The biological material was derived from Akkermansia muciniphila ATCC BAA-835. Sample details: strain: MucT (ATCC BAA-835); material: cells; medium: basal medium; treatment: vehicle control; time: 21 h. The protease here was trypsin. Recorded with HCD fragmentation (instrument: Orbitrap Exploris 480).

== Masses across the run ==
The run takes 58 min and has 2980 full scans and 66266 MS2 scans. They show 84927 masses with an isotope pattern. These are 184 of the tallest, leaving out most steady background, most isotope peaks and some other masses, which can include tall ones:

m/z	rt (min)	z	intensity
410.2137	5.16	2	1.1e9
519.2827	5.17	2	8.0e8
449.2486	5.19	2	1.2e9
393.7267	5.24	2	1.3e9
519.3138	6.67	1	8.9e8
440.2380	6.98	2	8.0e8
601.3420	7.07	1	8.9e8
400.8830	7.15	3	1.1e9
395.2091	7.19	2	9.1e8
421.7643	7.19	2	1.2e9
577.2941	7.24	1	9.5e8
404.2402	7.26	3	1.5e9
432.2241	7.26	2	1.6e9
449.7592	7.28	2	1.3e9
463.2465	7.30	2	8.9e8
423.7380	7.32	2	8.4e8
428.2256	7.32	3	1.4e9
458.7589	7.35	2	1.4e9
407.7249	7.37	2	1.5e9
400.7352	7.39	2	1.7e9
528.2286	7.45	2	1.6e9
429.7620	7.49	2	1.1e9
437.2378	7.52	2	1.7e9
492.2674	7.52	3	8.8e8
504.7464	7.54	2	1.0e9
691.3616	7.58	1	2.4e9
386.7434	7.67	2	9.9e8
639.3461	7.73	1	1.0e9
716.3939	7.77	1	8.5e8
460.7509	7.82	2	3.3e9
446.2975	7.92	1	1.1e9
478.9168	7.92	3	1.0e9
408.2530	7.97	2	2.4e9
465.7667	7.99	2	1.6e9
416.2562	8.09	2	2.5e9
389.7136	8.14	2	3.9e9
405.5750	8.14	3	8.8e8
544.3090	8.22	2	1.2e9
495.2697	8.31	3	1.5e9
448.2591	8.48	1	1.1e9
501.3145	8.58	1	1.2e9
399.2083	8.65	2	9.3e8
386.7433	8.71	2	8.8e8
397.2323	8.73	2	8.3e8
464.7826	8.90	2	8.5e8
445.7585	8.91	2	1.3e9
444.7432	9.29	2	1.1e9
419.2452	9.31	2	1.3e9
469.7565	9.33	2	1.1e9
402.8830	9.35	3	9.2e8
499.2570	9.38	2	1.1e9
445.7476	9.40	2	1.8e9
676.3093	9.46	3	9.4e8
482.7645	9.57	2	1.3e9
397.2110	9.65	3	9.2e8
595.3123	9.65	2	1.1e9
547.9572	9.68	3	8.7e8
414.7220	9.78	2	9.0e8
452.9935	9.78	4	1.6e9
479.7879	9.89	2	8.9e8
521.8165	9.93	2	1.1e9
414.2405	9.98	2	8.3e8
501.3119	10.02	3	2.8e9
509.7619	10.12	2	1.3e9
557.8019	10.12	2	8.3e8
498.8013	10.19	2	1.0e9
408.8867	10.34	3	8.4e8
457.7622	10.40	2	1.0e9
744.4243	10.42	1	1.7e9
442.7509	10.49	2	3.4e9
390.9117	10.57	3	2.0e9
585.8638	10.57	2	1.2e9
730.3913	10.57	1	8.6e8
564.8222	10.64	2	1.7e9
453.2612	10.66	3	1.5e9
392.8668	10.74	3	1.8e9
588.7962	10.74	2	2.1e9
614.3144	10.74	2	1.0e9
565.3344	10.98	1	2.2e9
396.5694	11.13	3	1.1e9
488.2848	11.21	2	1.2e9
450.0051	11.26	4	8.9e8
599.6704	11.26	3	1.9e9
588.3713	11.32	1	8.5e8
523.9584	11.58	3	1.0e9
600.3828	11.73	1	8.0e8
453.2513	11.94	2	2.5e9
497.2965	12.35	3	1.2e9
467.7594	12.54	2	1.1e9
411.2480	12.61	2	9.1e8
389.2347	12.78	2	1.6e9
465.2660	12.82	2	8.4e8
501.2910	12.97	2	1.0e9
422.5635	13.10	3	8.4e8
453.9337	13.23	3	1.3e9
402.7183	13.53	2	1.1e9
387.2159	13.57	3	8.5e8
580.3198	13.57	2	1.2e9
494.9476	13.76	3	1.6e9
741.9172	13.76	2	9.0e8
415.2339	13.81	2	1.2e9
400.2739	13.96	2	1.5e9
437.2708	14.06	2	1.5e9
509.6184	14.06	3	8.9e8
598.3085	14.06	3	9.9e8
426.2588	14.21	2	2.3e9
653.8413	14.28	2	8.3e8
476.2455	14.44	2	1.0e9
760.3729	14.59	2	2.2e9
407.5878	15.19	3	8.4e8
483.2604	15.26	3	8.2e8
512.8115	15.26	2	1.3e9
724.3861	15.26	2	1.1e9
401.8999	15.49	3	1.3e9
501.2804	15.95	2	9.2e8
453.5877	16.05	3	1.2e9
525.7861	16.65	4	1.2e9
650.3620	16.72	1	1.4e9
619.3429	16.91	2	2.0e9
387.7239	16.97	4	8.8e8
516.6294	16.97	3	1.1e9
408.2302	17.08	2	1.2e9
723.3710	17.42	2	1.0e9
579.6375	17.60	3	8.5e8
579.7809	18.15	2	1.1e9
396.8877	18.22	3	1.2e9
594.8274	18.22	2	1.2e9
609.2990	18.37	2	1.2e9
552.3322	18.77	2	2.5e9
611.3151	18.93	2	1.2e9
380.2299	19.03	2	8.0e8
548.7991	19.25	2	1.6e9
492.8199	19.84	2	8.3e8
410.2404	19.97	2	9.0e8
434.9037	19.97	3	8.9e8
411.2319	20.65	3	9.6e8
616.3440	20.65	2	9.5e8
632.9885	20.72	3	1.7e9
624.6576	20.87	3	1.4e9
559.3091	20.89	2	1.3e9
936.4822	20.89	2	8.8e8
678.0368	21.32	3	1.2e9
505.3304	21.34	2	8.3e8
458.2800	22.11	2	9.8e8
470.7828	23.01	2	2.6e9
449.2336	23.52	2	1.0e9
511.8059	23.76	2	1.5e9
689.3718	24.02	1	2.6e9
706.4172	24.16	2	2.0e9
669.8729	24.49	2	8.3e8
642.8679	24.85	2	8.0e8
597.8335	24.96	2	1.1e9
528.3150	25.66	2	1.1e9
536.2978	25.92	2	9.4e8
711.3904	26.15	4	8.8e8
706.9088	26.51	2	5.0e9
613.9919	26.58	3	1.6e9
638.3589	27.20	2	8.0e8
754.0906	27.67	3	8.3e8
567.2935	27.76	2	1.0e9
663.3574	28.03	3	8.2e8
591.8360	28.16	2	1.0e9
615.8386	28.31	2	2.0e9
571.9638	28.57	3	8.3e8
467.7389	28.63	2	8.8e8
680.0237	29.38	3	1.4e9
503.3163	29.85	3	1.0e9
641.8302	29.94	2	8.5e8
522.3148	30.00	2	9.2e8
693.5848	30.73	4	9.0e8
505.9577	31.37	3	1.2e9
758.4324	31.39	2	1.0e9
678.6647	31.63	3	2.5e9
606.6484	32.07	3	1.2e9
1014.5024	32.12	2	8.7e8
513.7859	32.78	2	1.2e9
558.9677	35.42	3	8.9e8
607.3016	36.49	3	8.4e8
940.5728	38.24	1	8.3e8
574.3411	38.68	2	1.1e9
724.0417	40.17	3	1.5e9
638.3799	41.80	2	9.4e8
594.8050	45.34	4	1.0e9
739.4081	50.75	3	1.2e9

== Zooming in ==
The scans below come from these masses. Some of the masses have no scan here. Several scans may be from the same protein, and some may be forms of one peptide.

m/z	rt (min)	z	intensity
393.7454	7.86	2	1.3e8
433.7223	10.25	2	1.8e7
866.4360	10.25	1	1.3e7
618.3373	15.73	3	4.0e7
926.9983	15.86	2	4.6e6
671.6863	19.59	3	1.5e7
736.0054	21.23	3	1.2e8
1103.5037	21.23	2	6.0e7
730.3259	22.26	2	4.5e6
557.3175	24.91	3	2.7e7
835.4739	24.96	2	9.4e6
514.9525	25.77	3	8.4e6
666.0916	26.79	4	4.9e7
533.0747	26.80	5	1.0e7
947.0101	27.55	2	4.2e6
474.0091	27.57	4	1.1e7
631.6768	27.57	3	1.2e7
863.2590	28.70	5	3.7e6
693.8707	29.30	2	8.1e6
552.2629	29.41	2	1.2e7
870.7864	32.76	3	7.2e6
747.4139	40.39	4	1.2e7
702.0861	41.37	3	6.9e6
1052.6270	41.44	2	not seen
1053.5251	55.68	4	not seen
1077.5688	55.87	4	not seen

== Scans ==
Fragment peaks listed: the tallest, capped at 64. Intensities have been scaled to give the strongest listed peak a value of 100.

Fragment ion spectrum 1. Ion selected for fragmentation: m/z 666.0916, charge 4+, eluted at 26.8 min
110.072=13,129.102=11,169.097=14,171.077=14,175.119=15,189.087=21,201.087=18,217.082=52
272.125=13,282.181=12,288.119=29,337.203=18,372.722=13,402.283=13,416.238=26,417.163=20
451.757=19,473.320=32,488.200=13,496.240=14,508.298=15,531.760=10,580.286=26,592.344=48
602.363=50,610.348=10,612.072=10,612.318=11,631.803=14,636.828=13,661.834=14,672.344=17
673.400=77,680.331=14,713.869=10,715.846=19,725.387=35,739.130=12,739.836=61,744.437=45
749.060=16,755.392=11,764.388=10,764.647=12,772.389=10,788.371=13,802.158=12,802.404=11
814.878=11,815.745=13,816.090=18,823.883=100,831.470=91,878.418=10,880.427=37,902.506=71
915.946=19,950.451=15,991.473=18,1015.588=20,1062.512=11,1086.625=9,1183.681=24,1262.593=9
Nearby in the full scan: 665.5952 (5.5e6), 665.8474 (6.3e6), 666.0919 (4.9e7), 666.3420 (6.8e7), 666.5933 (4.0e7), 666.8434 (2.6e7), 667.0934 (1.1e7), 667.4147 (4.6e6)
Peak identities: 175.119 -> y1 +R, 402.283 -> y3 +VK, 473.320 -> y4 +A, 602.363 -> y5 +E, 673.400 -> y6 +A, 337.203 -> y6^2, 744.437 -> y7 +A, 372.722 -> y7^2, 831.470 -> y8 +S, 416.238 -> y8^2, 902.506 -> y9 +A, 451.757 -> y9^2, 1015.588 -> y10 +L, 508.298 -> y10^2, 1086.625 -> y11 +A, 1183.681 -> y12 +P, 592.344 -> y12^2, 725.387 -> y20^3, 749.060 -> y21^3 +A, 612.072 -> y23^4 +AE, 217.082 -> b2 +TD, 288.119 -> b3 +A, 417.163 -> b4 +E, 488.200 -> b5 +A, 878.418 -> b8 +PHR, 739.836 -> b13^2, 788.371 -> b14^2 +P, 823.883 -> b15^2 +A, 880.427 -> b16^2 +L, 915.946 -> b17^2 +A, 814.878 -> b15-18^2, 950.451 -> b18-18^2, 189.087 -> a2, 661.834 -> precursor-17^4, 169.097 -> internal-AP, 201.087 -> internal-AE, 272.125 -> internal-AEA, 282.181 -> internal-PAL, 110.072 -> H immonium, 612.318 -> y23^4 iso1
Best match: TDAEAPHRPSTWEPALASAAEAVKR (99%)
From: NADH-quinone oxidoreductase subunit L (CXT95_03730, A0A2N8IF37)

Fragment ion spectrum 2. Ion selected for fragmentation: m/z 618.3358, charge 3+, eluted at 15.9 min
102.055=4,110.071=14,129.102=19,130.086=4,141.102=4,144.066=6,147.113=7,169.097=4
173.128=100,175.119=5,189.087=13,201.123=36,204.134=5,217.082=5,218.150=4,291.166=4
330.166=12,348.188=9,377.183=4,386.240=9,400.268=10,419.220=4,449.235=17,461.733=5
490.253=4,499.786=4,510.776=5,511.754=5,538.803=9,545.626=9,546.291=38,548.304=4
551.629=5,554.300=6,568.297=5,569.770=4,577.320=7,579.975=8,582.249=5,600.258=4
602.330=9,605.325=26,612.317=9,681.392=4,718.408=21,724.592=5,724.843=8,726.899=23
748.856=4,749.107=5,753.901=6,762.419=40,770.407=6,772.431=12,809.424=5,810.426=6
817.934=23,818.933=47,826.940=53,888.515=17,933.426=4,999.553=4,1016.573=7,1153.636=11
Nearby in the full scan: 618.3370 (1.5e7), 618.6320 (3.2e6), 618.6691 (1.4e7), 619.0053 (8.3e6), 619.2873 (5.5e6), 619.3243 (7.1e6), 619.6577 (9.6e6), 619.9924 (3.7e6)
Peak identities: 147.113 -> y1 +K, 204.134 -> y2 +G, 291.166 -> y3 +S, 348.188 -> y4 +G, 449.235 -> y5 +T, 548.304 -> y6 +V, 605.325 -> y7 +G, 718.408 -> y8 +L, 888.515 -> y10 +GL, 1016.573 -> y11 +Q, 1153.636 -> y12 +H, 577.320 -> y12^2, 726.899 -> y15^2 +GNK, 762.419 -> y16^2 +A, 826.940 -> y17^2 +E, 551.629 -> y17^3, 201.123 -> b2 +SL, 330.166 -> b3 +E, 511.754 -> b10^2, 568.297 -> b11^2 +L, 129.102 -> y1-18, 130.086 -> y1-17, 999.553 -> y11-17, 499.786 -> y11-18^2, 753.901 -> y16-17^2, 817.934 -> y17-18^2, 173.128 -> a2, 102.055 -> E immonium, 110.071 -> H immonium
Best match: SLEAGNKHQGLLGVTGSGK (99%)
From: UvrABC system protein B (uvrB, B2ULI9)

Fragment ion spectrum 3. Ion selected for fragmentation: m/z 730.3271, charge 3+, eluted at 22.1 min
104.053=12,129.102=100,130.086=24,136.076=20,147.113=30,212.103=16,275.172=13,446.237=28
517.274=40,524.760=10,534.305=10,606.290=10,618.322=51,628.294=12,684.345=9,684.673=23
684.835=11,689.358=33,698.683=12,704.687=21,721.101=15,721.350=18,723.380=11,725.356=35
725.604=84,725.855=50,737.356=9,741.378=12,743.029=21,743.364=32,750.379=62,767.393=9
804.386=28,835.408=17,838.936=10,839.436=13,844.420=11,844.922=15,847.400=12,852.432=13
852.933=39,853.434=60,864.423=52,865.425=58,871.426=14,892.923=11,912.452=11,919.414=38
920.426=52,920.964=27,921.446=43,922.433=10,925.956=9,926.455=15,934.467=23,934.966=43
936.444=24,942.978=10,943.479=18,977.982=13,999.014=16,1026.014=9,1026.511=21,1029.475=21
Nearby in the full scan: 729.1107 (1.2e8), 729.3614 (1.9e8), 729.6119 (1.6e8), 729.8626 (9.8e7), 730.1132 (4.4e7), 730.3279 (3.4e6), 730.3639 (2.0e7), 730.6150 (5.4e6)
Peak identities: 628.294 -> y12^2, 684.835 -> y13^2 +I, 741.378 -> y14^2 +L, 835.408 -> y16^2 +GM, 892.923 -> y17^2 +D, 936.444 -> y18^2 +S, 1029.475 -> y20^2 +GE, 104.053 -> M immonium
Best match: MGESDGMLISADRNPNTN[-17.0265]GAR (10%) / MGESDGMLISADRNPN[-17.0265]TNGAR (10%) / MGESDGMLISADRN[-17.0265]PNTNGAR (10%)
From: NADH-quinone oxidoreductase subunit L (CXT95_03730, A0A2N8IF37), if the peptide is right

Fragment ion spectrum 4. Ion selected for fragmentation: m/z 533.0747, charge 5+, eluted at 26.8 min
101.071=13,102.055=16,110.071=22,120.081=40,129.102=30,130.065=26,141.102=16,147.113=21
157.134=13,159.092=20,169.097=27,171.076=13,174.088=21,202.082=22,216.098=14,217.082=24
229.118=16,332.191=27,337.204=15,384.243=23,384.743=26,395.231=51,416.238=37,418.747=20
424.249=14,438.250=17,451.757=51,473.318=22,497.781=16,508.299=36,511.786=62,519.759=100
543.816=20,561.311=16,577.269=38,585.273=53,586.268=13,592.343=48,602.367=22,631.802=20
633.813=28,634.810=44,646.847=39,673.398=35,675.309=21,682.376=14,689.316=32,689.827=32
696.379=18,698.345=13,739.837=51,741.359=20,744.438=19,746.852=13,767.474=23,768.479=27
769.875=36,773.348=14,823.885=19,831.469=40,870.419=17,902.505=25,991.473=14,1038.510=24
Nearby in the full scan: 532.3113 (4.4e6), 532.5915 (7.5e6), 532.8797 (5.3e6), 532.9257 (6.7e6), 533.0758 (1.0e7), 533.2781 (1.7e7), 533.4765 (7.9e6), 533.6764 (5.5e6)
The same neutral mass as scan 1, at another charge and at about the same time. Recurring here: scan 1's y6^2, y7, y8, y8^2, y9, y9^2, y10^2 and y12^2.
Peak identities: 473.318 -> y4, 602.367 -> y5 +E, 673.398 -> y6 +A, 337.204 -> y6^2, 744.438 -> y7 +A, 831.469 -> y8 +S, 416.238 -> y8^2, 902.505 -> y9 +A, 451.757 -> y9^2, 508.299 -> y10^2 +L, 543.816 -> y11^2 +A, 592.343 -> y12^2 +P, 395.231 -> y12^3, 438.250 -> y13^3 +E, 217.082 -> b2 +TD, 675.309 -> b12^2, 739.837 -> b13^2 +E, 823.885 -> b15^2 +PA, 102.055 -> E immonium, 110.071 -> H immonium, 159.092 -> W immonium
Best match: TDAEAPHRPSTWEPALASAAEAVKR (90%)
From: NADH-quinone oxidoreductase subunit L (CXT95_03730, A0A2N8IF37)

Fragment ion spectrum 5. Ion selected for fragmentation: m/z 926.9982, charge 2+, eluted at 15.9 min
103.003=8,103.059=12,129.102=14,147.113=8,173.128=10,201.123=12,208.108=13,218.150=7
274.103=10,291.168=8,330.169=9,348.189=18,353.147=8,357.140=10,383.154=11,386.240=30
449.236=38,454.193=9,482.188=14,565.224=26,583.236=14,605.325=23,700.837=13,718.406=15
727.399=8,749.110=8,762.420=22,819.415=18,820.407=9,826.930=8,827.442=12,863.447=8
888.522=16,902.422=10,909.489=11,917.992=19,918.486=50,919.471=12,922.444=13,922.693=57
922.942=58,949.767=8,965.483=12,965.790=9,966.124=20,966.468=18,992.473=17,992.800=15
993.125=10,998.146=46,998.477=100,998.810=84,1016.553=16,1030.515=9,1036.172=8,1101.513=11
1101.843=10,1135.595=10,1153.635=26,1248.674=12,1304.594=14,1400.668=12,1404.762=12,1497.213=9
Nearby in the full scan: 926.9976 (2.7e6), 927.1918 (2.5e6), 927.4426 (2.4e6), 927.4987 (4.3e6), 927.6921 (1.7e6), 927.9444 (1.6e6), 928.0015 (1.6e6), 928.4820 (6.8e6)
Same neutral mass as scan 2, at another charge and at about the same time. Shared peaks include scan 2's y4, y5, y7, y8, y10, y12, y16^2 and y17^2.
Peak identities: 147.113 -> y1 +K, 291.168 -> y3 +SG, 348.189 -> y4 +G, 449.236 -> y5 +T, 605.325 -> y7 +GV, 718.406 -> y8 +L, 888.522 -> y10 +GL, 1153.635 -> y12 +HQ, 762.420 -> y16^2, 826.930 -> y17^2 +E, 201.123 -> b2 +SL, 330.169 -> b3 +E, 965.483 -> b9, 1135.595 -> b11 +GL, 1248.674 -> b12 +L, 1404.762 -> b14 +GV, 129.102 -> y1-18, 819.415 -> b8-18, 820.407 -> b8-17, 173.128 -> a2, 917.992 -> precursor-18^2, 918.486 -> precursor-17^2
Best match: SLEAGNKHQGLLGVTGSGK (99%)
From: UvrABC system protein B (uvrB, B2ULI9)

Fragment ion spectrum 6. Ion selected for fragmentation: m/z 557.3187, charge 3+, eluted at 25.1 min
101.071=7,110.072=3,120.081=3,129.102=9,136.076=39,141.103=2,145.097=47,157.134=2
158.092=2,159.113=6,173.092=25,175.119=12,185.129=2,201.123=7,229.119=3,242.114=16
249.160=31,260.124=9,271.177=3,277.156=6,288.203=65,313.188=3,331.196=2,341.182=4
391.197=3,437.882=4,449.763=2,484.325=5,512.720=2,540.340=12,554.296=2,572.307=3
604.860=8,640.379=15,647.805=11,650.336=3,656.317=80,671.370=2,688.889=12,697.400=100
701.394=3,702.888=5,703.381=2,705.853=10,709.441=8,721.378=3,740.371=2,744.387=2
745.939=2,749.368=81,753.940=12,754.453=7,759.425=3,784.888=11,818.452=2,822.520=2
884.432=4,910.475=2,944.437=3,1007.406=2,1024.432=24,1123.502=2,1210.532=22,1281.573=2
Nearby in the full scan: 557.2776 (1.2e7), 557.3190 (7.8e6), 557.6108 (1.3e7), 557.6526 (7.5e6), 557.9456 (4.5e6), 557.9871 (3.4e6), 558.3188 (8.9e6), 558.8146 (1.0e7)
Peak identities: 175.119 -> y1 +R, 288.203 -> y2 +I, 484.325 -> y4 +PV, 709.441 -> y6 +PQ, 822.520 -> y7 +I, 540.340 -> y9^2 +TR, 604.860 -> y10^2 +E, 640.379 -> y11^2 +A, 697.400 -> y12^2 +N, 753.940 -> y13^2 +I, 277.156 -> b2 +YI, 391.197 -> b3 +N, 158.092 -> y1-17, 271.177 -> y2-17, 688.889 -> y12-17^2, 249.160 -> a2, 101.071 -> Q immonium, 136.076 -> Y immonium
Best match: YINAETRIPQPVIR (99%)
From: NADH-quinone oxidoreductase subunit L (CXT95_03730, A0A2N8IF37)

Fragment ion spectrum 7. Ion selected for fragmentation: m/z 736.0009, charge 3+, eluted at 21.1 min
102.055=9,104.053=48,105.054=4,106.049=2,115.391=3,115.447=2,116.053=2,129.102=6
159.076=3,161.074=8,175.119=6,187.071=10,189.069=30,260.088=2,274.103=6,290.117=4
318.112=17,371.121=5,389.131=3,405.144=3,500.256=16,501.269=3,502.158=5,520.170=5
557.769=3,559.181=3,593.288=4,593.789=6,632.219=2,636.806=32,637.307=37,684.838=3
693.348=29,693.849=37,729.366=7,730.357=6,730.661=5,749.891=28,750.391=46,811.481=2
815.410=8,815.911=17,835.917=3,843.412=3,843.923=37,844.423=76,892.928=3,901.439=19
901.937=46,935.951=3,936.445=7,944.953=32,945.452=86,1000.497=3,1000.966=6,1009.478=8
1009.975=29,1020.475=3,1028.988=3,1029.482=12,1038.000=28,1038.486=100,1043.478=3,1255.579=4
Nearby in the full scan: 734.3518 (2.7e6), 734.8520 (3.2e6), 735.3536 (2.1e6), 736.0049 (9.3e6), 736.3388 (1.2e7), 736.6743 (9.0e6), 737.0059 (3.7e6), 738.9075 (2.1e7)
Peak identities: 175.119 -> y1 +R, 729.366 -> y7, 843.412 -> y8 +N, 500.256 -> y9^2 +R, 557.769 -> y10^2 +D, 593.288 -> y11^2 +A, 636.806 -> y12^2 +S, 693.348 -> y13^2 +I, 749.891 -> y14^2 +L, 815.410 -> y15^2 +M, 843.923 -> y16^2 +G, 901.439 -> y17^2 +D, 944.953 -> y18^2 +S, 1009.478 -> y19^2 +E, 189.069 -> b2 +MG, 318.112 -> b3 +E, 405.144 -> b4 +S, 520.170 -> b5 +D, 1255.579 -> y12-17, 684.838 -> y13-17^2, 892.928 -> y17-17^2, 935.951 -> y18-18^2, 936.445 -> y18-17^2, 1000.966 -> y19-17^2, 1028.988 -> y20-18^2, 1029.482 -> y20-17^2, 502.158 -> b5-18, 559.181 -> b6-18, 161.074 -> a2, 290.117 -> a3, 159.076 -> internal-SA, 187.071 -> internal-GE, 260.088 -> internal-SDG, 274.103 -> internal-GES, 389.131 -> internal-GESD, 102.055 -> E immonium, 104.053 -> M immonium, 593.789 -> y11^2 iso1, 637.307 -> y12^2 iso1, 693.849 -> y13^2 iso1, 750.391 -> y14^2 iso1
Best match: MGESDGMLISADRNPNTNGAR (90%)
From: NADH-quinone oxidoreductase subunit L (CXT95_03730, A0A2N8IF37)

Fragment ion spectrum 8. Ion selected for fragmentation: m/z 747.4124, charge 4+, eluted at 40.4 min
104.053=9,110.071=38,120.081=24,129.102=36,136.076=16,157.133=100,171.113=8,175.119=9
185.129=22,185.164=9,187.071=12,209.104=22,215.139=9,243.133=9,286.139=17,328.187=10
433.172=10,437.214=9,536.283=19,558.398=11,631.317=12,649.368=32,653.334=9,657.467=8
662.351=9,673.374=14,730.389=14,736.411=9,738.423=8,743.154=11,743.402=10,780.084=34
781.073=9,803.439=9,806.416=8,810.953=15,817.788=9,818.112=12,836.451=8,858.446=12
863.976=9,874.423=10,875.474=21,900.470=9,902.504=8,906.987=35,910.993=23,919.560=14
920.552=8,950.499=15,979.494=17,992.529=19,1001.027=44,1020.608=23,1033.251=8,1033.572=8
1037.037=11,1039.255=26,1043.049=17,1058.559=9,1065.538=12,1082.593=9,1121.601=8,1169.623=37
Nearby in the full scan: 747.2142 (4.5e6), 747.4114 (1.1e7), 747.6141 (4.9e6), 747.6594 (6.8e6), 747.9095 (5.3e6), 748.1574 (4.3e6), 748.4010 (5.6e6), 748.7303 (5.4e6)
Peak identities: 175.119 -> y1 +R, 673.374 -> y12^2, 810.953 -> y14^2 +KF, 875.474 -> y15^2 +E, 910.993 -> y16^2 +A, 992.529 -> y17^2 +Y, 1043.049 -> y18^2 +T, 1169.623 -> y21^2 +PGV, 780.084 -> y21^3, 209.104 -> b2 +HA, 437.214 -> b4 +DL, 536.283 -> b5 +V, 649.368 -> b6 +L, 803.439 -> b8 +PG, 902.504 -> b9 +V, 900.470 -> b17^2, 743.154 -> precursor-17^4, 328.187 -> internal-DLV, 104.053 -> M immonium, 110.071 -> H immonium, 120.081 -> F immonium, 136.076 -> Y immonium, 743.402 -> precursor-17^4 iso1
Best match: HADLVLPGVTYAEKFGTMINVTGRIQR (90%)
From: NADH-quinone oxidoreductase subunit L (CXT95_03730, A0A2N8IF37)
Probably co-isolated: AIGEVM[+15.9949]PNLKGSLNGASFRVPTPTGSLTDFVAVLKK (5+), giving 185.129 -> b2, 558.398 -> y5, 657.467 -> y6, 919.560 -> y8, 1020.608 -> y9

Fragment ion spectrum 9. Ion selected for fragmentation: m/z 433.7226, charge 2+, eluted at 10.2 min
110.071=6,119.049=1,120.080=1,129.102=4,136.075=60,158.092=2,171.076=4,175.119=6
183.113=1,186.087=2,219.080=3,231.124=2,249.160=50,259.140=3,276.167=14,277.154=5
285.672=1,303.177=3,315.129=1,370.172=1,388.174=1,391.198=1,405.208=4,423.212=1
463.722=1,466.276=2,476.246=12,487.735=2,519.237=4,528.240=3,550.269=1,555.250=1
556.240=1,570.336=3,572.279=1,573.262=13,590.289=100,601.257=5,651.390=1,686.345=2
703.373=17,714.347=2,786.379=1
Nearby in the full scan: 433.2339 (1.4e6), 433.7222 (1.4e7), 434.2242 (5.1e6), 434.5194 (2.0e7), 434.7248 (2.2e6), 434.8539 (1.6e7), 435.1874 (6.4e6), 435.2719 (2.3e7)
Compared with scan 6, the neutral mass is about 803.50 Da lighter. Shared peaks include scan 6's b2, b3 and y1.
Peak identities: 175.119 -> y1 +R, 276.167 -> y2 +T, 405.208 -> y3 +E, 476.246 -> y4 +A, 590.289 -> y5 +N, 703.373 -> y6 +I, 277.154 -> b2 +YI, 391.198 -> b3 +N, 158.092 -> y1-17, 572.279 -> y5-18, 686.345 -> y6-17, 259.140 -> b2-18, 573.262 -> b5-18, 249.160 -> a2, 186.087 -> internal-NA, 315.129 -> internal-NAE, 136.075 -> Y immonium
Best match: YINAETR (99%)
From: NADH-quinone oxidoreductase subunit L (CXT95_03730, A0A2N8IF37)

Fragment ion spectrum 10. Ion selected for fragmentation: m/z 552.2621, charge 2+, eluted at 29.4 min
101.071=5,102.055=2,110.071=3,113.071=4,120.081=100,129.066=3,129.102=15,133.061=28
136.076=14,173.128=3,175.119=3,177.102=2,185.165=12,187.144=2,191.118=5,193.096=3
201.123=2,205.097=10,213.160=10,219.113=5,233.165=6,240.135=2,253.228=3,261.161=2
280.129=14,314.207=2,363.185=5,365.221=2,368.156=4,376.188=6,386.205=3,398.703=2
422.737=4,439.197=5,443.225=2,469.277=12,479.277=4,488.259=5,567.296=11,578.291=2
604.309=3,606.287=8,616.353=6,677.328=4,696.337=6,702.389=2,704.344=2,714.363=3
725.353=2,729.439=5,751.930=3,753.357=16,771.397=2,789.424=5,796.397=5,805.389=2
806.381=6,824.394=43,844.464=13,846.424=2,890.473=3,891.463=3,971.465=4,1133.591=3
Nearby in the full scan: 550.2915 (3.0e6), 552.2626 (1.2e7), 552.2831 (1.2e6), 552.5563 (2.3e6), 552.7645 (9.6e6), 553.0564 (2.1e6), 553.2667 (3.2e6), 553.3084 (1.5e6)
Peak identities: 567.296 -> b5, 129.102 -> y1-18, 240.135 -> b2-18, 102.055 -> E immonium, 110.071 -> H immonium
Best match: KETHAGDSMK (60%)
From: Acyl-ACP thioesterase (Amuc_1725, B2UMI7), if the peptide is right

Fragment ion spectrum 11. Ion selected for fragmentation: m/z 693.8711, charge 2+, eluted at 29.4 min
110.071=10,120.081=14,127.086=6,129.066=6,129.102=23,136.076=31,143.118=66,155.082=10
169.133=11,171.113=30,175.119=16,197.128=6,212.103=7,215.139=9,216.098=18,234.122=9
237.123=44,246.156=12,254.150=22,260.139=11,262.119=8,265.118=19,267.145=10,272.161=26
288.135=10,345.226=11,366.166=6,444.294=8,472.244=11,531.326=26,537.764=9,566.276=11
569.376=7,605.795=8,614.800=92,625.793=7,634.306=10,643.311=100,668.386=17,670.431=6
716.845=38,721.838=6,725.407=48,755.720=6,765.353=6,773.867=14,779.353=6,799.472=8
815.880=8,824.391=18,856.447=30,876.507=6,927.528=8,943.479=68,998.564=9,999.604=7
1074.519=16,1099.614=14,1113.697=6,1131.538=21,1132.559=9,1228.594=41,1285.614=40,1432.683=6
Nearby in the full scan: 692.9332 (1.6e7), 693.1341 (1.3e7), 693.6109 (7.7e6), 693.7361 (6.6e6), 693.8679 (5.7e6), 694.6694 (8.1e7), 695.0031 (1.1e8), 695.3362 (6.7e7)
Peak identities: 175.119 -> y1 +R, 246.156 -> y2 +A, 569.376 -> y5 +PLL, 670.431 -> y6 +T, 799.472 -> y7 +E, 927.528 -> y8 +Q, 998.564 -> y9 +A, 1099.614 -> y10 +T, 288.135 -> b2 +TW, 260.139 -> a2
Best match: TWTAQETPLLAR (90%)
From: Acyl-ACP thioesterase (Amuc_1725, B2UMI7)
Probably co-isolated: GITYTNFGPGMSMGHSVVAR (3+), giving 171.113 -> b2, 272.161 -> b3, 345.226 -> y3, 444.294 -> y4, 531.326 -> y5, 668.386 -> y6, 725.407 -> y7, 856.447 -> y8, 943.479 -> y9, 1074.519 -> y10, 1131.538 -> y11, 1228.594 -> y12, 1285.614 -> y13, 1432.683 -> y14

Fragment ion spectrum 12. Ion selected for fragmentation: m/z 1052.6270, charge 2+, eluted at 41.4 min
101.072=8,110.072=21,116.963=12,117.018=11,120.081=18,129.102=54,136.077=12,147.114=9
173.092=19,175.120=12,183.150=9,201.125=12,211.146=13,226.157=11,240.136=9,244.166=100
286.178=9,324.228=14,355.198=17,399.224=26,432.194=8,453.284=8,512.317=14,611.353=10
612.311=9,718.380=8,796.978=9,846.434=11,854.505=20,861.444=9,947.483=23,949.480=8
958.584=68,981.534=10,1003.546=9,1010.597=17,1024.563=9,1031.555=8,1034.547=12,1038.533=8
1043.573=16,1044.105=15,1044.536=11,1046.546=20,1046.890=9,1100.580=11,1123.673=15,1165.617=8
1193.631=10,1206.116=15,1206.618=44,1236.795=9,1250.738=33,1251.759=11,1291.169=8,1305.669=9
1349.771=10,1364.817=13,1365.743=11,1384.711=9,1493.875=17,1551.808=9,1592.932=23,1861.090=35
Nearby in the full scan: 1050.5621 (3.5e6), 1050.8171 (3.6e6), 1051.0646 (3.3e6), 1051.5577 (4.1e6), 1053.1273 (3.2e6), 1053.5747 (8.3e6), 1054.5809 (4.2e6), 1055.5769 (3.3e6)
Peak identities: 147.114 -> y1 +K, 244.166 -> y2 +P, 854.505 -> y8, 1010.597 -> y9 +R, 1123.673 -> y10 +I, 1364.817 -> y12 +QI, 1493.875 -> y13 +E, 1592.932 -> y14 +V, 796.978 -> y14^2, 958.584 -> y17^2 +PLI, 399.224 -> b4, 512.317 -> b5 +I, 1250.738 -> b11, 1861.090 -> b17, 129.102 -> y1-18, 226.157 -> y2-18, 355.198 -> y3-18, 1044.105 -> precursor-17^2, 183.150 -> internal-PL-28, 211.146 -> internal-PL, 324.228 -> internal-PLI, 101.072 -> Q immonium
Best match: STPLIVEQIIRPTGLLEPK (99%)
From: UvrABC system protein B (uvrB, B2ULI9)
Probably co-isolated: TALTDAGLPDIGEHLVGQTAFVTGASDVAGAAK (3+), giving 173.092 -> b2, 286.178 -> b3, 846.434 -> y10, 947.483 -> y11, 1046.546 -> y12

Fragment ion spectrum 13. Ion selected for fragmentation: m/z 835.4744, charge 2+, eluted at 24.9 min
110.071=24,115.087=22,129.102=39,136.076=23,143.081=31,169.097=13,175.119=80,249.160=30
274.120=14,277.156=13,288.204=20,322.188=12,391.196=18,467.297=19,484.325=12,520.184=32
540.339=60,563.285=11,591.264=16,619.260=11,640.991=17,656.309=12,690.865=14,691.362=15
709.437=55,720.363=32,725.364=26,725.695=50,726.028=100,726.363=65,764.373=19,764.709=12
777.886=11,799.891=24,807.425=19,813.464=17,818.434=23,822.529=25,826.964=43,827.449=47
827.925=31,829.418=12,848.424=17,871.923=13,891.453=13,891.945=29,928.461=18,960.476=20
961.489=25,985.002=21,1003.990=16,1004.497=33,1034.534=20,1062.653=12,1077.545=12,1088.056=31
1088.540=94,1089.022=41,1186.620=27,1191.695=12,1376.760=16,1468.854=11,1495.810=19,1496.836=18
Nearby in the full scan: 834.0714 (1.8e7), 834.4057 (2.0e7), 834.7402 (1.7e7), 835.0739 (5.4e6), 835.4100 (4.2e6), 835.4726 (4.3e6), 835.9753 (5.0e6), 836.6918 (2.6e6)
The same neutral mass as scan 6, at another charge and at about the same time. Recurring here: scan 6's b2, b3, y1, y2, y4, y6, y7 and y9^2.
Peak identities: 175.119 -> y1 +R, 288.204 -> y2 +I, 484.325 -> y4 +PV, 709.437 -> y6 +PQ, 822.529 -> y7 +I, 540.339 -> y9^2 +TR, 277.156 -> b2 +YI, 391.196 -> b3 +N, 848.424 -> b7, 1186.620 -> b10 +IPQ, 467.297 -> y4-17, 1062.653 -> y9-17, 1191.695 -> y10-17, 1376.760 -> y12-17, 249.160 -> a2, 826.964 -> precursor-17^2, 136.076 -> Y immonium
Best match: YINAETRIPQPVIR (99%)
From: NADH-quinone oxidoreductase subunit L (CXT95_03730, A0A2N8IF37)

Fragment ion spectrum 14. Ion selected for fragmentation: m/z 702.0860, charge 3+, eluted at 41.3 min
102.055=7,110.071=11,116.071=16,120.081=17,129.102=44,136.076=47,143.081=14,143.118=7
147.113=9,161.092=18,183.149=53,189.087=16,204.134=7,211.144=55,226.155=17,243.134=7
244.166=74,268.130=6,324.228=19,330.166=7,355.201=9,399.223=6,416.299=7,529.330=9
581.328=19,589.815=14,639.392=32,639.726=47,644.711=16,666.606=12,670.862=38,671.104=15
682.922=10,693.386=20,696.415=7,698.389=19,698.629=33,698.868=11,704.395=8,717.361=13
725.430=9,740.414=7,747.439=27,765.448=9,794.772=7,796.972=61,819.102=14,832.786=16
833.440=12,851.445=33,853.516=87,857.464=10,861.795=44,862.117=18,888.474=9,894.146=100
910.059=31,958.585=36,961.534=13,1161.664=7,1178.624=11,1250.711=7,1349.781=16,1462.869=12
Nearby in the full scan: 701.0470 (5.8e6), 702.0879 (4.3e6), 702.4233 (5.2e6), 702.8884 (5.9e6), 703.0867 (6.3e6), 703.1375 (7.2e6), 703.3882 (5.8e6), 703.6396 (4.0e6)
The same neutral mass as scan 12, in a different charge state and at about the same time. Shared peaks include that scan's b4, y1, y2, y14^2 and y17^2.
Peak identities: 147.113 -> y1 +K, 244.166 -> y2 +P, 682.922 -> y12^2, 747.439 -> y13^2 +E, 796.972 -> y14^2 +V, 853.516 -> y15^2 +I, 910.059 -> y16^2 +L, 958.585 -> y17^2 +P, 639.392 -> y17^3, 189.087 -> b2 +ST, 399.223 -> b4 +PL, 740.414 -> b7 +IVE, 129.102 -> y1-18, 226.155 -> y2-18, 355.201 -> y3-18, 268.130 -> b3-18, 851.445 -> b8-17, 161.092 -> a2, 696.415 -> precursor-17^3, 324.228 -> internal-PLI, 102.055 -> E immonium, 639.726 -> y17^3 iso1
Best match: STPLIVEQIIRPTGLLEPK (90%)
From: UvrABC system protein B (uvrB, B2ULI9)

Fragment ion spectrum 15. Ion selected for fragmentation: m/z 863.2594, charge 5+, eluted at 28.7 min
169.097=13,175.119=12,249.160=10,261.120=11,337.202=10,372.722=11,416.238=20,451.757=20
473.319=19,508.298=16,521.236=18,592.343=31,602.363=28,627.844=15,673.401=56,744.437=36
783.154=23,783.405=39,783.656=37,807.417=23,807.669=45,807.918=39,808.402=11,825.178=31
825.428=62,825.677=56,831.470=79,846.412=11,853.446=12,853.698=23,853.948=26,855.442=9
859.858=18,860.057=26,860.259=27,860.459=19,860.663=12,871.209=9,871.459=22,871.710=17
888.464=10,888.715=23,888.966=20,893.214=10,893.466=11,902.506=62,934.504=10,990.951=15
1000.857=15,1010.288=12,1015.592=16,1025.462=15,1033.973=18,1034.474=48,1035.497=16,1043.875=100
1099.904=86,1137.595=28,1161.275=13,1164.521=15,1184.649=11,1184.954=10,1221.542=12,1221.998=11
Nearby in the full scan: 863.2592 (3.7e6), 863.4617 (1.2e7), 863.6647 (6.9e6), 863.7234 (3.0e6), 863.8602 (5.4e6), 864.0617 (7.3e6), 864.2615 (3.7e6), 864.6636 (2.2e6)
Relative to scan 1, the neutral mass is about 1650.92 Da heavier. Shared peaks include scan 1's y7^2, y8, y8^2, y9, y9^2, y10, y10^2 and y12^2.
Peak identities: 175.119 -> y1 +R, 473.319 -> y4 +AVK, 602.363 -> y5 +E, 673.401 -> y6 +A, 337.202 -> y6^2, 744.437 -> y7 +A, 372.722 -> y7^2, 831.470 -> y8 +S, 416.238 -> y8^2, 902.506 -> y9 +A, 451.757 -> y9^2, 1015.592 -> y10 +L, 508.298 -> y10^2, 592.343 -> y12^2 +PA, 934.504 -> b16^2, 1000.857 -> b26^3, 1043.875 -> b27^3 +E, 1099.904 -> b29^3 +PA, 1137.595 -> b30^3 +L, 1161.275 -> b31^3 +A, 249.160 -> a2, 859.858 -> precursor-17^5, 169.097 -> internal-AP, 860.057 -> precursor-17^5 iso1, 860.259 -> precursor-17^5 iso2, 860.459 -> precursor-17^5 iso3
Best match: YINAETRIPQPVIRTDAEAPHRPSTWEPALASAAEAVKR (90%)
From: NADH-quinone oxidoreductase subunit L (CXT95_03730, A0A2N8IF37)

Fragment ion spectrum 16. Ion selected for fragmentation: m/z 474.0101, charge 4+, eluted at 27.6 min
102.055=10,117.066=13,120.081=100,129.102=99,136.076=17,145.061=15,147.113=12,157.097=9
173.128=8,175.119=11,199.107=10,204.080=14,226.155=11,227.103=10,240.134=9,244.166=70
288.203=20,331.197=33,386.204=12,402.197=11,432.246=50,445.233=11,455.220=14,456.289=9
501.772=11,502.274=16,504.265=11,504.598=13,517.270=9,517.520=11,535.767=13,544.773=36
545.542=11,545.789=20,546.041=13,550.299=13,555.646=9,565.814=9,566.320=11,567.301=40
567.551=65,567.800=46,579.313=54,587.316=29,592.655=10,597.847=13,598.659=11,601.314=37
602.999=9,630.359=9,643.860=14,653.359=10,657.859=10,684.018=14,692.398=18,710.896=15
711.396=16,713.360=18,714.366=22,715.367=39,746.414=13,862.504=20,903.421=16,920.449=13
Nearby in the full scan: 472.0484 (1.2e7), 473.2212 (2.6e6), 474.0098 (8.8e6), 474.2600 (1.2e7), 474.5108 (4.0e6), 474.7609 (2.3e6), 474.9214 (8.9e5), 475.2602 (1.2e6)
Peak identities: 147.113 -> y1 +K, 244.166 -> y2 +P, 331.197 -> y3 +S, 432.246 -> y4 +T, 579.313 -> y5 +F, 692.398 -> y6 +L, 862.504 -> y8 +GI, 597.847 -> y11^2 +GFK, 710.896 -> y13^2 +PE, 746.414 -> y14^2 +A, 145.061 -> b2 +SG, 402.197 -> b4 +EK, 903.421 -> b9, 544.773 -> b11^2 +KG, 601.314 -> b12^2 +I, 657.859 -> b13^2 +L, 129.102 -> y1-18, 226.155 -> y2-18, 157.097 -> y3-18^2, 653.359 -> y12-18^2, 535.767 -> b11-18^2, 117.066 -> a2, 199.107 -> internal-PE-28, 227.103 -> internal-PE, 386.204 -> internal-GEKA, 102.055 -> E immonium, 120.081 -> F immonium, 711.396 -> y13^2 iso1
Best match: SGEKAPEGFKGILFTSPK (99%)
From: UvrABC system protein B (uvrB, B2ULI9)

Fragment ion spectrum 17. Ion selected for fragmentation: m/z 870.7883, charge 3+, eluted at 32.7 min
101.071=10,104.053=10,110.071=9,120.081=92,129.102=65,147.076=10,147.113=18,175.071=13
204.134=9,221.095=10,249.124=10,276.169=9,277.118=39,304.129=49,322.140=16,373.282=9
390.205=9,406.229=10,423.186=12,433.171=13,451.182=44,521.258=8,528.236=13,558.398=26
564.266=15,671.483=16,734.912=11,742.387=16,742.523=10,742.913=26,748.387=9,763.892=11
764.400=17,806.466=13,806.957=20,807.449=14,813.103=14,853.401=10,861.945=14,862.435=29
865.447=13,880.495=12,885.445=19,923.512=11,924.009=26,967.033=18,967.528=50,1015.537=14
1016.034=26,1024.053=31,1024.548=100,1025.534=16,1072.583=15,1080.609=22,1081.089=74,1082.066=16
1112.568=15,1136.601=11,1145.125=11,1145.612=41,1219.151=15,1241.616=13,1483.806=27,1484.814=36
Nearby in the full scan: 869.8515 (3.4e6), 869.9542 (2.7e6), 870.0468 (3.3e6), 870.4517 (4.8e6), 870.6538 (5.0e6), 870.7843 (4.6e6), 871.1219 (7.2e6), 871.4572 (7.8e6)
Peak identities: 147.113 -> y1 +K, 373.282 -> y3 +LL, 558.398 -> y5 +GK, 671.483 -> y6 +I, 742.523 -> y7 +A, 1483.806 -> y14, 806.466 -> y15^2 +K, 923.512 -> y17^2 +SF, 967.033 -> y18^2 +S, 1024.053 -> y19^2 +N, 1145.125 -> y21^2 +EL, 175.071 -> b2 +SS, 322.140 -> b3 +F, 451.182 -> b4 +E, 564.266 -> b5 +L, 129.102 -> y1-18, 1015.537 -> y19-17^2, 1136.601 -> y21-17^2, 304.129 -> b3-18, 433.171 -> b4-18, 147.076 -> a2, 423.186 -> a4, 390.205 -> internal-FEL, 101.071 -> Q immonium, 120.081 -> F immonium, 1016.034 -> y19-17^2 iso1, 1484.814 -> y14 iso1
Best match: SSFELNSSFKPSGDQEQAIGKLLK (99%)
From: UvrABC system protein B (uvrB, B2ULI9)

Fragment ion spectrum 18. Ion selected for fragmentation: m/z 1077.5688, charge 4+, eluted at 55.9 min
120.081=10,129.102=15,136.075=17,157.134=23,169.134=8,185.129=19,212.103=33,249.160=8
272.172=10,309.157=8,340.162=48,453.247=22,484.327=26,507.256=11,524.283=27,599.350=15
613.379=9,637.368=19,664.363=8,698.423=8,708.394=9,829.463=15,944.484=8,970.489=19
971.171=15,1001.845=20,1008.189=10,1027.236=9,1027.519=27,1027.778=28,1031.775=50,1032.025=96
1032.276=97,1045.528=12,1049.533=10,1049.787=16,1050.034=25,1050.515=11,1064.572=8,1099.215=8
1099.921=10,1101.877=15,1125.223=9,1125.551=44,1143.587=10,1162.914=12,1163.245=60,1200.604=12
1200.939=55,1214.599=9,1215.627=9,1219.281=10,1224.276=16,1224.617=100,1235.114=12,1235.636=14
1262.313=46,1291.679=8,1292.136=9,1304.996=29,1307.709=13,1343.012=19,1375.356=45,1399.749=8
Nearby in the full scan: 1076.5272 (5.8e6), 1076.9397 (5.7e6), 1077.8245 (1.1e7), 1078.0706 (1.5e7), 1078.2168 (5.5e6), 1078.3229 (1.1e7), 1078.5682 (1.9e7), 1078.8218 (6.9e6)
Peak identities: 272.172 -> y2 +PR, 484.327 -> y4 +IV, 599.350 -> y5 +D, 698.423 -> y6 +V, 829.463 -> y7 +M, 944.484 -> y8 +D, 1045.528 -> y9 +T, 1215.627 -> y11 +IG, 664.363 -> y18^3, 1125.223 -> y30^3, 1162.914 -> y31^3 +I, 1200.604 -> y32^3 +I, 1224.276 -> y33^3 +A, 185.129 -> b2 +IA, 524.283 -> b5 +PNQ, 637.368 -> b6 +L, 708.394 -> b7 +A, 1027.519 -> y9-18, 507.256 -> b5-17, 157.134 -> a2, 340.162 -> internal-PNQ, 453.247 -> internal-PNQL, 136.075 -> Y immonium
Best match: IAPNQLAIIASGRMTNEELYMVRHLAAQIGTDMVDIVPR (90%)
From: NADH-quinone oxidoreductase subunit L (CXT95_03730, A0A2N8IF37)

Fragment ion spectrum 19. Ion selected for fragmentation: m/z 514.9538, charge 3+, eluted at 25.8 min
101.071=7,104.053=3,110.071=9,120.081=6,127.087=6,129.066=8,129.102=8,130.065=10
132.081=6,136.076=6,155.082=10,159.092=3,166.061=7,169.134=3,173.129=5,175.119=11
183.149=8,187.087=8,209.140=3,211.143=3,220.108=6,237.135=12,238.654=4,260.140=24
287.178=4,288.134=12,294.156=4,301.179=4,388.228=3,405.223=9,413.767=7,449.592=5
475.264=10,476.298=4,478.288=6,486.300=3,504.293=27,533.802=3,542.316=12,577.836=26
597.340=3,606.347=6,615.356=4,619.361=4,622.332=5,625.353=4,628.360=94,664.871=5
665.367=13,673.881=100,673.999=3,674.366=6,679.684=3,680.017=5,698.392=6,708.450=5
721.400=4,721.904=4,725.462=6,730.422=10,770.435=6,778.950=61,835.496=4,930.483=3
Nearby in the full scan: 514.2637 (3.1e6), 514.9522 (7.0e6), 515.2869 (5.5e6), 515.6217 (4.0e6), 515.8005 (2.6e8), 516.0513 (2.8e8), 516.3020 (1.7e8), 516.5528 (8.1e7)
Peak identities: 175.119 -> y1 +R, 413.767 -> y7^2, 478.288 -> y8^2 +E, 542.316 -> y9^2 +Q, 577.836 -> y10^2 +A, 628.360 -> y11^2 +T, 721.400 -> y12^2 +W, 288.134 -> b2 +TW, 708.450 -> y6-17, 533.802 -> y9-17^2, 619.361 -> y11-18^2, 260.140 -> a2, 101.071 -> Q immonium, 159.092 -> W immonium, 721.904 -> y12^2 iso1
Best match: TWTAQETPLLARR (99%)
From: Acyl-ACP thioesterase (Amuc_1725, B2UMI7)
Probably co-isolated: VHGPIPLPTRIEKFSVNR (4+), giving 237.135 -> b2, 294.156 -> b3, 388.228 -> y3, 475.264 -> y4, 504.293 -> b5, 622.332 -> y5

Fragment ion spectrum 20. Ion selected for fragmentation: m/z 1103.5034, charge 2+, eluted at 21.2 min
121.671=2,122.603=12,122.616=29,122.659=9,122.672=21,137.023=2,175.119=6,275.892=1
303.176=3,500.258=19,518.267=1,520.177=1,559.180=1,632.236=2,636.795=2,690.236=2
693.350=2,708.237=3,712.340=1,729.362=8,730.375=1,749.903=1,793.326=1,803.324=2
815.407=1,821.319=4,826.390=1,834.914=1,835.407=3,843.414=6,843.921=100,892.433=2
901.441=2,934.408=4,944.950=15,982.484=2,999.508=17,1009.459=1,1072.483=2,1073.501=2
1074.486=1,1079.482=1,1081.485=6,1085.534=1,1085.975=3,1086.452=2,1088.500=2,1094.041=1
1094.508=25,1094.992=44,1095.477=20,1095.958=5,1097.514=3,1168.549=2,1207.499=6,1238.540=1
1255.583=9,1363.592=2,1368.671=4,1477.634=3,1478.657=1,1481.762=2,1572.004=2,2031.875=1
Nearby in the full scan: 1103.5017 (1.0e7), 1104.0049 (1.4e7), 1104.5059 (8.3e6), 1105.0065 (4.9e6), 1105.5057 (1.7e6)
The same neutral mass as scan 7, in a different charge state and at about the same time. The peaks in common include scan 7's y12^2, y13^2, y14^2, y15^2, y16^2, y17^2, y18^2 and y19^2.
Peak identities: 175.119 -> y1 +R, 303.176 -> y3 +GA, 518.267 -> y5 +TN, 729.362 -> y7 +PN, 843.414 -> y8 +N, 999.508 -> y9 +R, 636.795 -> y12^2 +SAD, 693.350 -> y13^2 +I, 749.903 -> y14^2 +L, 815.407 -> y15^2 +M, 843.921 -> y16^2 +G, 901.441 -> y17^2 +D, 944.950 -> y18^2 +S, 1009.459 -> y19^2 +E, 520.177 -> b5, 708.237 -> b7 +GM, 821.319 -> b8 +L, 934.408 -> b9 +I, 1207.499 -> b12 +SAD, 1363.592 -> b13 +R, 1477.634 -> b14 +N, 2031.875 -> b20, 500.258 -> y5-18, 712.340 -> y7-17, 826.390 -> y8-17, 982.484 -> y9-17, 1097.514 -> y10-17, 1168.549 -> y11-17, 1255.583 -> y12-17, 1368.671 -> y13-17, 1481.762 -> y14-17, 834.914 -> y16-18^2, 835.407 -> y16-17^2, 892.433 -> y17-18^2, 559.180 -> b6-18, 690.236 -> b7-18, 793.326 -> a8, 1094.508 -> precursor-18^2, 1094.992 -> precursor-17^2
Best match: MGESDGMLISADRNPNTNGAR (99%)
From: NADH-quinone oxidoreductase subunit L (CXT95_03730, A0A2N8IF37)

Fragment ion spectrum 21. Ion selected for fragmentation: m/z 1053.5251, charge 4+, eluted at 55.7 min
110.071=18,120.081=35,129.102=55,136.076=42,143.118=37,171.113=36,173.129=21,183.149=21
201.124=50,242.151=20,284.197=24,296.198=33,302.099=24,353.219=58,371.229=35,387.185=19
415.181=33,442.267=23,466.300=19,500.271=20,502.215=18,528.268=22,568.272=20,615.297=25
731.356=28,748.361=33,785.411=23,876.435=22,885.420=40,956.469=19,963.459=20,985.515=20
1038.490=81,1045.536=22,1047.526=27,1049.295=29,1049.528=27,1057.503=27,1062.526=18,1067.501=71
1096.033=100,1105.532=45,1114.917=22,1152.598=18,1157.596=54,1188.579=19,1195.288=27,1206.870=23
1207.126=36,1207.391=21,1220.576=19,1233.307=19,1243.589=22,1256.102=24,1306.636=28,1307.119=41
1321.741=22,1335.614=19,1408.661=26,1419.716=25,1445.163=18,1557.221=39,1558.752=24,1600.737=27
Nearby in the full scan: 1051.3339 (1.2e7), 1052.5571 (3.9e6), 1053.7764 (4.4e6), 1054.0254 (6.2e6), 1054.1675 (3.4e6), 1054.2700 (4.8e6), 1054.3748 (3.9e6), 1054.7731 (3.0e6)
Peak identities: 748.361 -> y7, 885.420 -> y8 +H, 1057.503 -> y10 +TA, 1335.614 -> y12 +FM, 1220.576 -> y21^2, 1256.102 -> y22^2 +A, 1408.661 -> y25^2 +GFT, 1557.221 -> y28^2 +PEA, 1038.490 -> y28^3, 1600.737 -> y29^2 +S, 1067.501 -> y29^3, 171.113 -> b2 +GI, 284.197 -> b3 +L, 371.229 -> b4 +S, 785.411 -> b8, 353.219 -> b4-18, 466.300 -> b5-18, 143.118 -> a2, 173.129 -> internal-LS-28, 201.124 -> internal-LS, 302.099 -> internal-GED, 387.185 -> internal-SLGE, 415.181 -> internal-LGED, 110.071 -> H immonium, 120.081 -> F immonium, 136.076 -> Y immonium
Best match: GILSLGEDLISPEAGFTAEDLDKLDYLFMTAHSANETAR (90%)
From: NADH-quinone oxidoreductase subunit L (CXT95_03730, A0A2N8IF37)

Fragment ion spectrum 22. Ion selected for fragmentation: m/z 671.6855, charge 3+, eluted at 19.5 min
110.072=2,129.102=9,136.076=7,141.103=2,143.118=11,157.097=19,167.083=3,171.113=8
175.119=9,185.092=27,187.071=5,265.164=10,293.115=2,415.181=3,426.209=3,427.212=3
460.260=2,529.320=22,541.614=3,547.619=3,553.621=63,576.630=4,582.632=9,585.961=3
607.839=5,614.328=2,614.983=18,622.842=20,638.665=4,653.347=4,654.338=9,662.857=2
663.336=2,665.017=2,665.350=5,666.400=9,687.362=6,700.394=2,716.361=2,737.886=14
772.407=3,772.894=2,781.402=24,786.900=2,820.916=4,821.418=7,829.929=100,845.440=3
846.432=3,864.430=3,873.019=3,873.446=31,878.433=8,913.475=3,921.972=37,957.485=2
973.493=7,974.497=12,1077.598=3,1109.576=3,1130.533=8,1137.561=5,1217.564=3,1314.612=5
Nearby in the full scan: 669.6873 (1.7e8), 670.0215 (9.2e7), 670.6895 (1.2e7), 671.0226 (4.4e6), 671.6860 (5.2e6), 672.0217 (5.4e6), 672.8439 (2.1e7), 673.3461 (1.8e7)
Peak identities: 175.119 -> y1 +R, 529.320 -> y4 +PTR, 265.164 -> y4^2, 460.260 -> y7^2 +KFD, 622.842 -> y10^2 +PVE, 687.362 -> y11^2 +E, 737.886 -> y12^2 +T, 781.402 -> y13^2 +S, 829.929 -> y14^2 +P, 873.446 -> y15^2 +S, 582.632 -> y15^3, 921.972 -> y16^2 +P, 614.983 -> y16^3, 957.485 -> y17^2 +A, 638.665 -> y17^3, 171.113 -> b2 +VA, 614.328 -> y10-17^2, 772.894 -> y13-17^2, 820.916 -> y14-18^2, 821.418 -> y14-17^2, 143.118 -> a2, 157.097 -> internal-PS-28, 167.083 -> internal-PS-18, 185.092 -> internal-PS, 415.181 -> internal-PSTE, 716.361 -> internal-PVEKFD
Best match: VAPSPSTEPVEKFDPTRR (99%)
From: UvrABC system protein B (uvrB, B2ULI9)

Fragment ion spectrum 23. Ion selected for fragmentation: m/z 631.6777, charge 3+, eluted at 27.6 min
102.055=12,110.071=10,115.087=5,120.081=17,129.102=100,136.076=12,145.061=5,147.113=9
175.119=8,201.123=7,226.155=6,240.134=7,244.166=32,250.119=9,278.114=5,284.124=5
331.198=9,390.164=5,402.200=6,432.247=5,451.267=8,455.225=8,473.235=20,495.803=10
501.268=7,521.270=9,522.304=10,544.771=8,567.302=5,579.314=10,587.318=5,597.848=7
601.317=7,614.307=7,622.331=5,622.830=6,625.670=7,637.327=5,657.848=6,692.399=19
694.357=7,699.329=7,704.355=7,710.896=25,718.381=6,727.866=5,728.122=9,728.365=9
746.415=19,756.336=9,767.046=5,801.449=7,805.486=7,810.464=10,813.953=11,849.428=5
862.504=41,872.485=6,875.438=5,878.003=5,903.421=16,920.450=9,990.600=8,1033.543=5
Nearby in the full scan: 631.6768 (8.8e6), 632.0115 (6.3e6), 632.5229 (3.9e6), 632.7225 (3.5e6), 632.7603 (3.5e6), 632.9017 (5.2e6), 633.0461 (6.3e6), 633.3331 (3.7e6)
The same neutral mass as scan 16, in a different charge state and at about the same time. Recurring here: that scan's y3, y4, y5, y6, y8, y11^2, y13^2 and y14^2.
Peak identities: 147.113 -> y1 +K, 244.166 -> y2 +P, 331.198 -> y3 +S, 432.247 -> y4 +T, 579.314 -> y5 +F, 692.399 -> y6 +L, 805.486 -> y7 +I, 862.504 -> y8 +G, 990.600 -> y9 +K, 495.803 -> y9^2, 597.848 -> y11^2 +GF, 710.896 -> y13^2 +PE, 746.415 -> y14^2 +A, 810.464 -> y15^2 +K, 145.061 -> b2 +SG, 402.200 -> b4 +EK, 473.235 -> b5 +A, 699.329 -> b7 +PE, 903.421 -> b9 +GF, 544.771 -> b11^2 +KG, 601.317 -> b12^2 +I, 129.102 -> y1-18, 226.155 -> y2-18, 801.449 -> y15-18^2, 455.225 -> b5-18, 625.670 -> precursor-18^3, 284.124 -> internal-PEG, 102.055 -> E immonium, 120.081 -> F immonium
Best match: SGEKAPEGFKGILFTSPK (99%)
From: UvrABC system protein B (uvrB, B2ULI9)

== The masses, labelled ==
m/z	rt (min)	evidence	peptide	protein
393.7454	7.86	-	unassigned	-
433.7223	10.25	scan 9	YINAETR	NADH-quinone oxidoreductase subunit L (A0A2N8IF37)
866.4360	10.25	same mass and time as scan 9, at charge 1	YINAETR	NADH-quinone oxidoreductase subunit L (A0A2N8IF37)
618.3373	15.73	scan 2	SLEAGNKHQGLLGVTGSGK	uvrB
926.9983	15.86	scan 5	SLEAGNKHQGLLGVTGSGK	uvrB
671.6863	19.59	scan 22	VAPSPSTEPVEKFDPTRR	uvrB
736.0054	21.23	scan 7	MGESDGMLISADRNPNTNGAR	NADH-quinone oxidoreductase subunit L (A0A2N8IF37)
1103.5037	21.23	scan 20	MGESDGMLISADRNPNTNGAR	NADH-quinone oxidoreductase subunit L (A0A2N8IF37)
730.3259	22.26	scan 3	MGESDGMLISADRNPNTN[-17.0265]GAR (only a guess)	NADH-quinone oxidoreductase subunit L (A0A2N8IF37), if the peptide is right
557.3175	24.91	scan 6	YINAETRIPQPVIR	NADH-quinone oxidoreductase subunit L (A0A2N8IF37)
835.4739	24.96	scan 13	YINAETRIPQPVIR	NADH-quinone oxidoreductase subunit L (A0A2N8IF37)
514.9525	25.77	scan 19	TWTAQETPLLARR	Acyl-ACP thioesterase (B2UMI7)
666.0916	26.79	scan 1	TDAEAPHRPSTWEPALASAAEAVKR	NADH-quinone oxidoreductase subunit L (A0A2N8IF37)
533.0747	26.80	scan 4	TDAEAPHRPSTWEPALASAAEAVKR	NADH-quinone oxidoreductase subunit L (A0A2N8IF37)
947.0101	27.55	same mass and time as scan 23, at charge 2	SGEKAPEGFKGILFTSPK	uvrB
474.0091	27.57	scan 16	SGEKAPEGFKGILFTSPK	uvrB
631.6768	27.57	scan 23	SGEKAPEGFKGILFTSPK	uvrB
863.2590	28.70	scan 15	YINAETRIPQPVIRTDAEAPHRPSTWEPALASAAEAVKR	NADH-quinone oxidoreductase subunit L (A0A2N8IF37)
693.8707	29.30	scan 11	TWTAQETPLLAR	Acyl-ACP thioesterase (B2UMI7)
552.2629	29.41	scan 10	KETHAGDSMK (uncertain)	Acyl-ACP thioesterase (B2UMI7), if the peptide is right
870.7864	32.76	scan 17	SSFELNSSFKPSGDQEQAIGKLLK	uvrB
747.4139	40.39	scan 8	HADLVLPGVTYAEKFGTMINVTGRIQR	NADH-quinone oxidoreductase subunit L (A0A2N8IF37)
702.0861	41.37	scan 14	STPLIVEQIIRPTGLLEPK	uvrB
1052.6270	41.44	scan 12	STPLIVEQIIRPTGLLEPK	uvrB
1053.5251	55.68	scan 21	GILSLGEDLISPEAGFTAEDLDKLDYLFMTAHSANETAR	NADH-quinone oxidoreductase subunit L (A0A2N8IF37)
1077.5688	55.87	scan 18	IAPNQLAIIASGRMTNEELYMVRHLAAQIGTDMVDIVPR	NADH-quinone oxidoreductase subunit L (A0A2N8IF37)

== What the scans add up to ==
- Scans 1, 4, 6, 7, 8, 9, 13, 15, 18, 20 and 21: 8 peptides of NADH-quinone oxidoreductase subunit L (CXT95_03730, A0A2N8IF37). These scans cover residues 306-404 and 429-494 of its 578 residues. Scan 3 may belong here too.
- Scans 2, 5, 12, 14, 16, 17, 22 and 23: 5 peptides of UvrABC system protein B (uvrB, B2ULI9). These scans cover residues 2-44, 419-436 and 440-476 of its 715 residues.
- Scans 11 and 19: 2 peptides of Acyl-ACP thioesterase (Amuc_1725, B2UMI7). These scans cover residues 84-96 of its 249 residues. Scan 10 may belong here too.